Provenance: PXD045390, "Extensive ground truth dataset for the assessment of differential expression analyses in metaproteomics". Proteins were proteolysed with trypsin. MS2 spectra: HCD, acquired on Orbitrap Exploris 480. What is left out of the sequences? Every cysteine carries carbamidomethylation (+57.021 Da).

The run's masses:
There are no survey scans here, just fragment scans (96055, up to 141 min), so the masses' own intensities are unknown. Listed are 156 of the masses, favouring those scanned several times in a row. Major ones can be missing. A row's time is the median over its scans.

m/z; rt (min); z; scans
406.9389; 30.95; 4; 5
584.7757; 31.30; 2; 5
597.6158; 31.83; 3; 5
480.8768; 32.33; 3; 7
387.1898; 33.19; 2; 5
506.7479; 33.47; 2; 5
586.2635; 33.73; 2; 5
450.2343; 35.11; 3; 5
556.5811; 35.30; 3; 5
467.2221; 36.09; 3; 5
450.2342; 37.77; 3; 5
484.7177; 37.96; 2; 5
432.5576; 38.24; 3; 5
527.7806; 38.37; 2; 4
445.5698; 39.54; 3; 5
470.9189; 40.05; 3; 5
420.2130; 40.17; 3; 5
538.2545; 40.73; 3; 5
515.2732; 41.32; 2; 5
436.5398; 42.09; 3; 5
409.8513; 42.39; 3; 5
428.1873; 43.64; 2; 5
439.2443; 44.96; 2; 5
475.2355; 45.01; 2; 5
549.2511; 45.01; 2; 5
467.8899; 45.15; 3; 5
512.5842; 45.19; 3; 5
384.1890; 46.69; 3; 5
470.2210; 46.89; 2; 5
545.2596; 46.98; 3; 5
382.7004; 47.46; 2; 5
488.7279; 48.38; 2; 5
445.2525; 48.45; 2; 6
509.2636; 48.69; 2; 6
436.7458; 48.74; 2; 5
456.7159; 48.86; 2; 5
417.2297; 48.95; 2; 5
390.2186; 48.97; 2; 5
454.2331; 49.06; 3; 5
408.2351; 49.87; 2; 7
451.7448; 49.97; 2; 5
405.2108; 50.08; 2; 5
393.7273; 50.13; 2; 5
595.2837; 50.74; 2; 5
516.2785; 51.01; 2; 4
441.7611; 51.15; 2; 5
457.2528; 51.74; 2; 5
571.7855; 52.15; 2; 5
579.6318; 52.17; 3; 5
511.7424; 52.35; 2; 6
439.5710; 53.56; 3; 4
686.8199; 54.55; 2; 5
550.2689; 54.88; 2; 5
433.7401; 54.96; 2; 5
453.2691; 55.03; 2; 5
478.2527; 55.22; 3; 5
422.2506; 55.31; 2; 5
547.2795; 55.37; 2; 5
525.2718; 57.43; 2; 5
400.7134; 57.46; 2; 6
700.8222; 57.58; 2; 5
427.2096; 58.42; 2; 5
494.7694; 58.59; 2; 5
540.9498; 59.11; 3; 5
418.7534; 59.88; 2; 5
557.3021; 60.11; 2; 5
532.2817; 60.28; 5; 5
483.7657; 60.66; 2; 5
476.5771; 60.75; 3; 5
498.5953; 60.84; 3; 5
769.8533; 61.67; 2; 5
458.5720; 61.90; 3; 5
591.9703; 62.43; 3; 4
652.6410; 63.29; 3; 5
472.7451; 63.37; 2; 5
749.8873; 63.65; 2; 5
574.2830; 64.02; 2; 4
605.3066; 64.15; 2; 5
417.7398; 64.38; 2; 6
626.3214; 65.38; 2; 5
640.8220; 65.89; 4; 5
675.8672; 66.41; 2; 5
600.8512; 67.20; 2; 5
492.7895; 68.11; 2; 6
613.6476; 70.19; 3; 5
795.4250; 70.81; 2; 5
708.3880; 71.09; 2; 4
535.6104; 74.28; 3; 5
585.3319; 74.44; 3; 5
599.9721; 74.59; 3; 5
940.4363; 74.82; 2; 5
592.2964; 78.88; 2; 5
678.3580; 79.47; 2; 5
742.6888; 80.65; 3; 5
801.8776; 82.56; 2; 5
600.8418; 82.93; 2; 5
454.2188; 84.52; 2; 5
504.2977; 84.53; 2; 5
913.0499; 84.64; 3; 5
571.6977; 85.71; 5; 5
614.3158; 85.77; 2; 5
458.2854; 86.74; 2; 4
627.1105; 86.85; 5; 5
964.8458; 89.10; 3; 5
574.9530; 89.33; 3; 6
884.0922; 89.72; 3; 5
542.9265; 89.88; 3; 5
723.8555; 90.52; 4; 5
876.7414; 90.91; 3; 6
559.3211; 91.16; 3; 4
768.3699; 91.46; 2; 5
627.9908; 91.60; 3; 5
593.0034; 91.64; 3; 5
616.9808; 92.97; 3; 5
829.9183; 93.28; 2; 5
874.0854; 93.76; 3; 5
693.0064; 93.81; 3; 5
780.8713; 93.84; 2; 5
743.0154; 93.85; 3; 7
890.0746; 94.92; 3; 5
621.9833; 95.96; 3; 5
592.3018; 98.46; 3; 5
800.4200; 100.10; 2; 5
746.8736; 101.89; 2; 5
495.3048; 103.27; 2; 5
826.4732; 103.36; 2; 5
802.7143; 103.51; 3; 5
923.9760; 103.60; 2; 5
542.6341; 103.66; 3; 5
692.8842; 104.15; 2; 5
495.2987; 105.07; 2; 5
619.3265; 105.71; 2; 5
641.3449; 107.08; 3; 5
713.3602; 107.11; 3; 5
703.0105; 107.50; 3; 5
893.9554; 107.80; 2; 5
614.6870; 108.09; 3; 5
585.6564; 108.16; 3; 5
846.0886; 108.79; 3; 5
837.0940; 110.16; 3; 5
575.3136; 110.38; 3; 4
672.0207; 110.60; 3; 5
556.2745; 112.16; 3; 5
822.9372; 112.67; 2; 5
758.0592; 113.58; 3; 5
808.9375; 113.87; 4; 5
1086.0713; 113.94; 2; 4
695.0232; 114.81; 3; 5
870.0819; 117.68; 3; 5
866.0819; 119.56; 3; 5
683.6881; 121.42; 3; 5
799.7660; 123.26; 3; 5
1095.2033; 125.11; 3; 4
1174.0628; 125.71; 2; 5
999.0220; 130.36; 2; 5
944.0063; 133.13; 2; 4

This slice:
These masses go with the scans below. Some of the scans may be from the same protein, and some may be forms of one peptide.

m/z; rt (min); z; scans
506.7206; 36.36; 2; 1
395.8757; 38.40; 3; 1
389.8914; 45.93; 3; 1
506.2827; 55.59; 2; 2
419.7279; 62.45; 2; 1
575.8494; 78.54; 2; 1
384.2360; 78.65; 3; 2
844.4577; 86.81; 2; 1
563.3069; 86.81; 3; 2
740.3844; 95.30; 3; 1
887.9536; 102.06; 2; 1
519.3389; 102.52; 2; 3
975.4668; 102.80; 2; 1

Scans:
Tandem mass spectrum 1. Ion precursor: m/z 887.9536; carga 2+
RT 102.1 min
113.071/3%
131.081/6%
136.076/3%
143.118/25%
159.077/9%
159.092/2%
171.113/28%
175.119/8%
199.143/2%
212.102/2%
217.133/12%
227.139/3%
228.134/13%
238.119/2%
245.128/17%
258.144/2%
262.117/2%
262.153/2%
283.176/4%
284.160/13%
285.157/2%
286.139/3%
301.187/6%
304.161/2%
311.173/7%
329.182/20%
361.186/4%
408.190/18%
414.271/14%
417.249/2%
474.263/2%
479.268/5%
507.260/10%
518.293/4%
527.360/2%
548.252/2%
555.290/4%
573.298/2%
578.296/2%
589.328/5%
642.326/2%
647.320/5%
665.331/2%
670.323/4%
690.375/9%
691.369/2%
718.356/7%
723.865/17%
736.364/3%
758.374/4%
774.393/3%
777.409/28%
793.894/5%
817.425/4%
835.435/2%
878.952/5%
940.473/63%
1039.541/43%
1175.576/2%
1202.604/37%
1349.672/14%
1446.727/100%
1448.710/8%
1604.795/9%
What each peak is: 175.119 (y1), 304.161 (y2), 417.249 (y3), 518.293 (y4), 589.328 (y5), 690.375 (y6), 777.409 (y7), 940.473 (y8), 1039.541 (y9), 1202.604 (y10), 1349.672 (y11), 1446.727 (y12), 723.865 (y12++), 774.393 (y13++), 1604.795 (y14), 171.113 (b2), 228.134 (b3), 329.182 (b4), 573.298 (b6), 736.364 (b7), 835.435 (b8), 793.894 (y14-H2O++), 311.173 (b4-H2O), 555.290 (b6-H2O), 718.356 (b7-H2O), 817.425 (b8-H2O), 143.118 (a2), 301.187 (a4), 878.952 (precursor-H2O++), 131.081 (internal-GT-CO), 159.077 (internal-GT), 217.133 (internal-PF-CO), 245.128 (internal-PF), 258.144 (internal-VGT), 408.190 (internal-PFY), 507.260 (internal-PFYV), 670.323 (internal-PFYVY), 136.076 (Y immonium)
Interpretation: AVGTPFYVYSTATLER, firm

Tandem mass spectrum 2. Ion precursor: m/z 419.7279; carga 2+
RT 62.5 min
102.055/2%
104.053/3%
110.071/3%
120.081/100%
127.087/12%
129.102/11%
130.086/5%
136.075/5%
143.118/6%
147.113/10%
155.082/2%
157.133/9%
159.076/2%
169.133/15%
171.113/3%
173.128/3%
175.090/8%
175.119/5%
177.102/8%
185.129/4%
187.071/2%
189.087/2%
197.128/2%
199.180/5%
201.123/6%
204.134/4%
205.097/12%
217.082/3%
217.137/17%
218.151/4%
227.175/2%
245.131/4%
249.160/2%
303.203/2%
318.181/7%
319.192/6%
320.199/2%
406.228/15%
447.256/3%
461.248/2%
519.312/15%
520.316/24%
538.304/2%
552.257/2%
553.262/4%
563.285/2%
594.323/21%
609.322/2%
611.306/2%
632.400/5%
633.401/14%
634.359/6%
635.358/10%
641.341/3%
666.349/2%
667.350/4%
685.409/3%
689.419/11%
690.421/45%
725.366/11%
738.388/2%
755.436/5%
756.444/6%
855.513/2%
What each peak is: 147.113 (y1), 204.134 (y2), 303.203 (y3), 447.256 (y5), 594.323 (y6), 725.366 (y7), 245.131 (b2), 129.102 (y1-H2O), 130.086 (y1-NH3), 217.137 (a2), 104.053 (M immonium), 120.081 (F immonium)
Interpretation: IMFSGVGK, firm
Probably mixed in: FGIISTAK (2+), giving 205.097 (b2), 218.151 (y2), 318.181 (b3), 406.228 (y4), 519.312 (y5), 632.400 (y6), 689.419 (y7)

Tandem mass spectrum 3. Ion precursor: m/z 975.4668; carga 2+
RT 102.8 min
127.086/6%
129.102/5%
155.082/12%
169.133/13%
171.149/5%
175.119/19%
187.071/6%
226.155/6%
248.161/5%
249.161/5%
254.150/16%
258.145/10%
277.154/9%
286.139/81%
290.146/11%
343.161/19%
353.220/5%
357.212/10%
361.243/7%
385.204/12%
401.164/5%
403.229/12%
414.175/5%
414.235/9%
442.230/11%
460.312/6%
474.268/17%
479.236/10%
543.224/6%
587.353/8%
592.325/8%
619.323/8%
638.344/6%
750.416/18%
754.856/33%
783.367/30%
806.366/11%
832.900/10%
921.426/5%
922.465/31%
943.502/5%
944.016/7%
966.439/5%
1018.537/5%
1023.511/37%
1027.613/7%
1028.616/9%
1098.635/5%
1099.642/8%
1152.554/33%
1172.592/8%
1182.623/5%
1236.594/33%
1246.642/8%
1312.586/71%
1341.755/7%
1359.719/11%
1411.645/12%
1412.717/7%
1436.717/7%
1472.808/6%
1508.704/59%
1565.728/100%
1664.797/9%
What each peak is: 175.119 (y1), 290.146 (y2), 403.229 (y3), 474.268 (y4), 587.353 (y5), 750.416 (y6), 922.465 (y8), 1023.511 (y9), 1152.554 (y10), 1312.586 (y11), 1411.645 (y12), 1508.704 (y13), 754.856 (y13++), 1565.728 (y14), 783.367 (y14++), 1664.797 (y15), 832.900 (y15++), 187.071 (b2), 286.139 (b3), 385.204 (b4), 442.230 (b5), 258.145 (a3), 357.212 (a4), 414.235 (a5), 127.086 (internal-GP-CO), 155.082 (internal-GP), 249.161 (internal-YL-CO), 254.150 (internal-VGP), 277.154 (internal-YL), 353.220 (internal-VVGP)
Interpretation: ADVVGPVCETGDYLALDR, firm

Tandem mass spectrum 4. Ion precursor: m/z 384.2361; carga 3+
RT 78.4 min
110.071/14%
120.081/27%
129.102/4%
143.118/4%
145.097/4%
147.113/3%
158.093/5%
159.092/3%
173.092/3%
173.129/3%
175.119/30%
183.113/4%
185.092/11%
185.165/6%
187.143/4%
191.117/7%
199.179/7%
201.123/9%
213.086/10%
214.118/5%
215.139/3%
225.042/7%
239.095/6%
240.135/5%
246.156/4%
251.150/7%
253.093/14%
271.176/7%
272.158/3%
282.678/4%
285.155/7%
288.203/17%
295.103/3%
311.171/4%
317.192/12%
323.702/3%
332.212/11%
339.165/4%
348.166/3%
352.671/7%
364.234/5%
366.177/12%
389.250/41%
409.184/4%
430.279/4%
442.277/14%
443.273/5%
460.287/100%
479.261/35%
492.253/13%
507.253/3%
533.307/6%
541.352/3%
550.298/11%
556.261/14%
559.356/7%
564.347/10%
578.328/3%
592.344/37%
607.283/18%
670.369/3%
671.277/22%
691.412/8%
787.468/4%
What each peak is: 175.119 (y1), 288.203 (y2), 389.250 (y3), 460.287 (y4), 559.356 (y5), 787.468 (y7), 364.234 (b3), 479.261 (b4), 240.135 (b4++), 592.344 (b5), 691.412 (b6), 158.093 (y1-NH3), 271.176 (y2-NH3), 442.277 (y4-H2O), 199.179 (a2), 564.347 (a5), 145.097 (internal-AT-CO), 173.092 (internal-AT), 187.143 (internal-TL-CO), 215.139 (internal-TL), 251.150 (internal-LH), 253.093 (internal-HD), 272.158 (internal-VAT), 366.177 (internal-LHD), 110.071 (H immonium)
Interpretation: LLHDLVATLR, firm

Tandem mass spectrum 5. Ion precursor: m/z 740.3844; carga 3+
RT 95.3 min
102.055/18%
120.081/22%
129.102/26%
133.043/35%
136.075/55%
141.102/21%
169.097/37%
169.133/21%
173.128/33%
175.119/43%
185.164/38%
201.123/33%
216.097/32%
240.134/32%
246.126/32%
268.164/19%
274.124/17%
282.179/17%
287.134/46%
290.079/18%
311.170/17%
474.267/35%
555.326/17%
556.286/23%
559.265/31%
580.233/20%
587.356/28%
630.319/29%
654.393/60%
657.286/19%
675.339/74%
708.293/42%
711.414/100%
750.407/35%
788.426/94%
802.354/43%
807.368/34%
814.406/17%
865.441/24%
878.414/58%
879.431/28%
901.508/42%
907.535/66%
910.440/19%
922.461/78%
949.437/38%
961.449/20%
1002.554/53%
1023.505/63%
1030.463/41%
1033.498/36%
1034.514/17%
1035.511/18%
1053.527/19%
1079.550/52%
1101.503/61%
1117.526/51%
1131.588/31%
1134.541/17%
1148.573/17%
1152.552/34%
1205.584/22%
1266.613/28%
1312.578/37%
Relative to scan 3, this peptide measures about 269.21 Da heavier. Recurring here: scan 3's y1, y4, y5, y6, y8, y9, y10 and y11.
What each peak is: 175.119 (y1), 474.267 (y4), 587.356 (y5), 750.407 (y6), 865.441 (y7), 922.461 (y8), 1023.505 (y9), 1152.552 (y10), 1312.578 (y11), 555.326 (b5), 654.393 (b6), 711.414 (b7), 907.535 (b9), 1134.541 (y10-H2O), 102.055 (E immonium), 133.043 (C(cam) immonium), 136.075 (Y immonium)
Interpretation: IRADVVGPVCETGDYLALDR, good
Probably mixed in: AHYALMDIDAPAAAVQEM[+15.9949]ER (3+), giving 556.286 (b5), 708.293 (y5), 802.354 (b7), 807.368 (y6), 949.437 (y8), 1030.463 (b9), 1101.503 (b10), 1117.526 (y10)

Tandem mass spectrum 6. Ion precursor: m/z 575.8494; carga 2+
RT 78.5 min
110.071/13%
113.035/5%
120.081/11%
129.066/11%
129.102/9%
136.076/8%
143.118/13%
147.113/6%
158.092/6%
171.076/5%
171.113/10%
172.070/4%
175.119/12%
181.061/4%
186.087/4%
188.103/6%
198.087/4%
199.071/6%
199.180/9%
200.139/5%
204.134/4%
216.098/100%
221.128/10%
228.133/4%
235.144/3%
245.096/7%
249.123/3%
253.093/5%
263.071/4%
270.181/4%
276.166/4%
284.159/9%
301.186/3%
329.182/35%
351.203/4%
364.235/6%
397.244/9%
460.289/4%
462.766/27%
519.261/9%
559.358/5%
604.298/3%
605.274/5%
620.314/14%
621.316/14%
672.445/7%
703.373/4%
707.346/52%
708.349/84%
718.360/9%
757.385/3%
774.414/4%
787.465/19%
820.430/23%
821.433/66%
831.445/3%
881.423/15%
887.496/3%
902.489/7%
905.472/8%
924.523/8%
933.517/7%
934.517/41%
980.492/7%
The same neutral mass as scan 4, at another charge and at about the same time. Shared peaks include that scan's b3, y1, y4, y5 and y7.
What each peak is: 175.119 (y1), 460.289 (y4), 559.358 (y5), 672.445 (y6), 787.465 (y7), 924.523 (y8), 462.766 (y8++), 364.235 (b3), 158.092 (y1-NH3), 199.180 (a2), 110.071 (H immonium)
Interpretation: LLHDLVATLR, good
Probably mixed in: TNLLSTGWTR (2+), giving 216.098 (b2), 276.166 (y2), 329.182 (b3), 620.314 (y5), 707.346 (y6), 820.430 (y7), 933.517 (y8)

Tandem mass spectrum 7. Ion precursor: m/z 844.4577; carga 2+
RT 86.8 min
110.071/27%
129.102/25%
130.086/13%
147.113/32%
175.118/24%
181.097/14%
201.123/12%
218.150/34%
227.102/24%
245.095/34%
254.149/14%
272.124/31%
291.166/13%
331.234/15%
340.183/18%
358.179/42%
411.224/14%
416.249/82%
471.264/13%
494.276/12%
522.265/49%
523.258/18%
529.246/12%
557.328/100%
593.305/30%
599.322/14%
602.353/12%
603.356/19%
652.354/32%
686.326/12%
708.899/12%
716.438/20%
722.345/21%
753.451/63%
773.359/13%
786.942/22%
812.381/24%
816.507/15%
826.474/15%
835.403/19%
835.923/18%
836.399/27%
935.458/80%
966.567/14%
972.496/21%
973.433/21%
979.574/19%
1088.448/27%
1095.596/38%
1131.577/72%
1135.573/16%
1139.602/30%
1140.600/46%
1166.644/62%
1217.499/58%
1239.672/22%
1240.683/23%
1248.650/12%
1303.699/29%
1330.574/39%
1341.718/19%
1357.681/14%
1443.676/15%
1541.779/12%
What each peak is: 147.113 (y1), 218.150 (y2), 331.234 (y3), 557.328 (y5), 753.451 (y7), 966.567 (y9), 1095.596 (y10), 1166.644 (y11), 1303.699 (y12), 652.354 (y12++), 708.899 (y13++), 786.942 (y15++), 272.124 (b3), 522.265 (b5), 593.305 (b6), 722.345 (b7), 836.399 (b8), 935.458 (b9), 1131.577 (b11), 1357.681 (b13), 1541.779 (b15), 129.102 (y1-H2O), 130.086 (y1-NH3), 201.123 (y2-NH3), 494.276 (a5), 227.102 (internal-PE), 411.224 (internal-PEIA), 110.071 (H immonium)
Interpretation: DGVLHAENVPVPEIAK, firm

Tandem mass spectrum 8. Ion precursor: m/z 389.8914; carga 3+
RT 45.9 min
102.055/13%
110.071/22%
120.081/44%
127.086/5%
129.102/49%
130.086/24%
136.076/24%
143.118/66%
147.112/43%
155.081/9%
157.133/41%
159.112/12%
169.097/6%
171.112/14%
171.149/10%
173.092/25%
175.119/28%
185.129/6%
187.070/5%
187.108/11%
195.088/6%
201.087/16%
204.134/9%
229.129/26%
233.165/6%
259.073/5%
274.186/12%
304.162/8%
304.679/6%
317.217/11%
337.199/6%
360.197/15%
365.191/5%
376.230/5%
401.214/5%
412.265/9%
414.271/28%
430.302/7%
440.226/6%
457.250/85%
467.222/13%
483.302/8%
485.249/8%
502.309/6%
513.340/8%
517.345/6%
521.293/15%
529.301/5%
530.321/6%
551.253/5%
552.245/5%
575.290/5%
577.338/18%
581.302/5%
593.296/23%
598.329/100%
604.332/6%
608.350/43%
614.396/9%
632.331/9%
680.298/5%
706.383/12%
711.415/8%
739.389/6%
What each peak is: 175.119 (y1), 360.197 (y3), 457.250 (y4), 229.129 (y4++), 412.265 (b4), 483.302 (b5), 598.329 (b6), 711.415 (b7), 440.226 (y4-NH3), 581.302 (b6-NH3)
Interpretation: RALAADIPANR, firm

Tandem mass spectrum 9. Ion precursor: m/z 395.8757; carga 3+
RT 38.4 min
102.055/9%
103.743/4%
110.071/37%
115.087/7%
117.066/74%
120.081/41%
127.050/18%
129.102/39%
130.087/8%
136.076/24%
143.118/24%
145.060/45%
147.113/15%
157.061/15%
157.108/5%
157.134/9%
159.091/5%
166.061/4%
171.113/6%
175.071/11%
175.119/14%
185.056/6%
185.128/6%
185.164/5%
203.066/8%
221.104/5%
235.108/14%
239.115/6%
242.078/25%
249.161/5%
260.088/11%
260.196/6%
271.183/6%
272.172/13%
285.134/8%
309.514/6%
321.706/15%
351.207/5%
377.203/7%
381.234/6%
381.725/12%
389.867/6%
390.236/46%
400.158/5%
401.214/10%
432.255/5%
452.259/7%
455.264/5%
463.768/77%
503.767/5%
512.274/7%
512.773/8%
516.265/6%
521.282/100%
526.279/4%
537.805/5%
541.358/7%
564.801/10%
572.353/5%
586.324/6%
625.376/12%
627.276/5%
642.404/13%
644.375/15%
What each peak is: 175.119 (y1), 272.172 (y2), 541.358 (y4), 271.183 (y4++), 642.404 (y5), 321.706 (y5++), 390.236 (y6++), 463.768 (y7++), 309.514 (y7+++), 521.282 (y8++), 564.801 (y9++), 145.060 (b2), 260.088 (b3), 157.108 (y1-H2O), 625.376 (y5-NH3), 381.234 (y6-H2O++), 381.725 (y6-NH3++), 512.274 (y8-H2O++), 512.773 (y8-NH3++), 127.050 (b2-H2O), 242.078 (b3-H2O), 117.066 (a2), 389.867 (precursor-H2O+++), 175.071 (internal-SD-CO), 185.056 (internal-SD-H2O), 203.066 (internal-SD), 221.104 (internal-HT-H2O), 239.115 (internal-HT), 285.134 (internal-FH), 110.071 (H immonium), 120.081 (F immonium)
Interpretation: GSDFHTIRPR, firm

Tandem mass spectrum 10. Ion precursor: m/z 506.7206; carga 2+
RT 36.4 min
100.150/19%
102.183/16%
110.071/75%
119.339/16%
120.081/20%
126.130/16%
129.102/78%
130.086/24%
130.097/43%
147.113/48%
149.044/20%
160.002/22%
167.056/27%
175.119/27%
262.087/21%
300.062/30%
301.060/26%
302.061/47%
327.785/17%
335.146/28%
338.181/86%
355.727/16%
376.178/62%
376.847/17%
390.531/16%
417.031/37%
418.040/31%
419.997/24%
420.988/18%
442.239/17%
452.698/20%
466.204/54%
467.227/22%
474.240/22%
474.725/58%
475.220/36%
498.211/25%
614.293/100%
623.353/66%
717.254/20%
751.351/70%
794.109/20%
What each peak is: 175.119 (y1), 338.181 (y2), 467.227 (y3), 614.293 (y4), 751.351 (y5), 376.178 (y5++), 262.087 (b2), 335.146 (b3-CH4SO), 498.211 (precursor-NH3++), 110.071 (H immonium), 120.081 (F immonium)
Interpretation: M[+15.9949]NHFEYR, firm

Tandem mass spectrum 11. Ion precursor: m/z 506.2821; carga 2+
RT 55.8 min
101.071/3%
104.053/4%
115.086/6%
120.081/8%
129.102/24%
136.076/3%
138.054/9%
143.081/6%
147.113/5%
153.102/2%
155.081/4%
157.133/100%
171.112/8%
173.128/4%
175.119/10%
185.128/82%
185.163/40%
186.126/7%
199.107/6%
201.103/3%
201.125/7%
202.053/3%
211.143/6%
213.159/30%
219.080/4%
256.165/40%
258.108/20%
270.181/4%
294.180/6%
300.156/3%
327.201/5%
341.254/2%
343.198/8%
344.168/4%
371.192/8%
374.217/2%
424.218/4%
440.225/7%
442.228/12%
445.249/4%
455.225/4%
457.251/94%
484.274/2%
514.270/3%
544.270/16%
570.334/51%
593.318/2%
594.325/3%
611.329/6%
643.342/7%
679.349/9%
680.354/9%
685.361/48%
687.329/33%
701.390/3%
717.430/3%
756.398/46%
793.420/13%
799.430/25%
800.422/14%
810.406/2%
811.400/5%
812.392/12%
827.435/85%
Relative to scan 8, the neutral mass is about 156.10 Da lighter. The peaks in common include scan 8's y1 and y4. Moved by the same mass: that scan's b4 to 256.165 (b3 here), b5 to 327.201 (b4 here), b6 to 442.228 (b5 here).
What each peak is: 175.119 (y1), 457.251 (y4), 570.334 (y5), 685.361 (y6), 756.398 (y7), 827.435 (y8), 185.128 (b2), 256.165 (b3), 327.201 (b4), 442.228 (b5), 440.225 (y4-NH3), 810.406 (y8-NH3), 424.218 (b5-H2O), 157.133 (a2), 115.086 (internal-AA-CO), 143.081 (internal-AA), 211.143 (internal-IP), 258.108 (internal-AAD), 300.156 (internal-ADI), 371.192 (internal-LAAD)
Interpretation: ALAADIPANR, firm
Probably mixed in: VIGVVPNDAK (2+), giving 147.113 (y1), 213.159 (b2), 270.181 (b3), 544.270 (y5), 643.342 (y6), 799.430 (y8)

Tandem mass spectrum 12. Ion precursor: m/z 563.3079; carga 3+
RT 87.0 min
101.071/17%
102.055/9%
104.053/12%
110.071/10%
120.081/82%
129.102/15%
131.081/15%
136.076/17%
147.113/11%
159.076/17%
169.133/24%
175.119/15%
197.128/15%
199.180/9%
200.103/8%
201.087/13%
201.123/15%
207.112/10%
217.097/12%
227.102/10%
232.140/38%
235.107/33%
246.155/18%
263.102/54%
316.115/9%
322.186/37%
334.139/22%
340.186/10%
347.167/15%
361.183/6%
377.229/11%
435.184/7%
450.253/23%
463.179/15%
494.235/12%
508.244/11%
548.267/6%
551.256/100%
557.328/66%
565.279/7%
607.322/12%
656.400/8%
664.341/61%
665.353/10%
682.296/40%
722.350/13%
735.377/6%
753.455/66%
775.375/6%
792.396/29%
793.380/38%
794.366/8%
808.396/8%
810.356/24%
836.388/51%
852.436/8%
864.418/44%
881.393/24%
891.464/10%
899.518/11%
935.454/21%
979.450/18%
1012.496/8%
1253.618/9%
Same neutral mass as scan 7, in a different charge state and at about the same time. Shared peaks include that scan's b7, b8, b9, y1, y5 and y7.
What each peak is: 147.113 (y1), 557.328 (y5), 656.400 (y6), 753.455 (y7), 377.229 (y7++), 722.350 (b7), 836.388 (b8), 935.454 (b9), 129.102 (y1-H2O), 201.123 (y2-NH3), 508.244 (b10-NH3++), 808.396 (a8), 340.186 (internal-PEI), 102.055 (E immonium), 110.071 (H immonium)
Interpretation: DGVLHAENVPVPEIAK, good
Probably mixed in: ASGSVVVAHYAGATVAQMNDFR (4+), giving 159.076 (b2), 175.119 (y1), 322.186 (y2), 551.256 (y4), 682.296 (y5), 810.356 (y6), 881.393 (y7)

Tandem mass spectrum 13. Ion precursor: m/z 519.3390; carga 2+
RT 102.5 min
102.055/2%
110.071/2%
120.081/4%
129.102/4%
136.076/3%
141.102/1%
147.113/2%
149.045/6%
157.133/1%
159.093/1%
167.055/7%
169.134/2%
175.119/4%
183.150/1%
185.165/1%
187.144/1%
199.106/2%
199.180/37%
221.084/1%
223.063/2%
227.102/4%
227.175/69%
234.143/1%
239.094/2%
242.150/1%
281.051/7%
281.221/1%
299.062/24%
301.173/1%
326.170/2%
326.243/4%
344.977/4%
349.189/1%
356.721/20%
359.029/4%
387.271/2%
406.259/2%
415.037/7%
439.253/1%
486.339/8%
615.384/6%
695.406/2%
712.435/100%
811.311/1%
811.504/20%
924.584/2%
What each peak is: 175.119 (y1), 387.271 (y3), 486.339 (y4), 615.384 (y5), 712.435 (y6), 356.721 (y6++), 811.504 (y7), 406.259 (y7++), 924.584 (y8), 227.175 (b2), 326.243 (b3), 695.406 (y6-NH3), 199.180 (a2), 199.106 (internal-PE-CO), 227.102 (internal-PE), 326.170 (internal-VPE), 439.253 (internal-LVPE), 102.055 (E immonium)
Interpretation: LLVPEVLVR, firm

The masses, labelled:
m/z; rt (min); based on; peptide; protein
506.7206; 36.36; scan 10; M[+15.9949]NHFEYR; lysA
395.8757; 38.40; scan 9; GSDFHTIRPR; lysA
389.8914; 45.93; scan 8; RALAADIPANR; lysA
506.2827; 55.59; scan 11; ALAADIPANR; lysA
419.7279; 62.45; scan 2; IMFSGVGK; lysA
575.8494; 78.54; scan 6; LLHDLVATLR; lysA
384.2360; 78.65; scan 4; LLHDLVATLR; lysA
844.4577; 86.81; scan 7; DGVLHAENVPVPEIAK; lysA
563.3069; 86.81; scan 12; DGVLHAENVPVPEIAK; lysA
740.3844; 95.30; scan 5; IRADVVGPVCETGDYLALDR; lysA
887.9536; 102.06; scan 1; AVGTPFYVYSTATLER; lysA
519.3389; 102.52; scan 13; LLVPEVLVR; lysA
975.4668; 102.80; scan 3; ADVVGPVCETGDYLALDR; lysA

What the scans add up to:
- Scans 1, 2, 3, 4, 5, 6, 7, 8, 9, 10, 11, 12 and 13: 11 peptides of Diaminopimelate decarboxylase (lysA, Q1MB71, Rhizobium johnstonii). These scans cover residues 1-39, 88-106, 216-225, 337-356 and 387-405 of its 422 residues.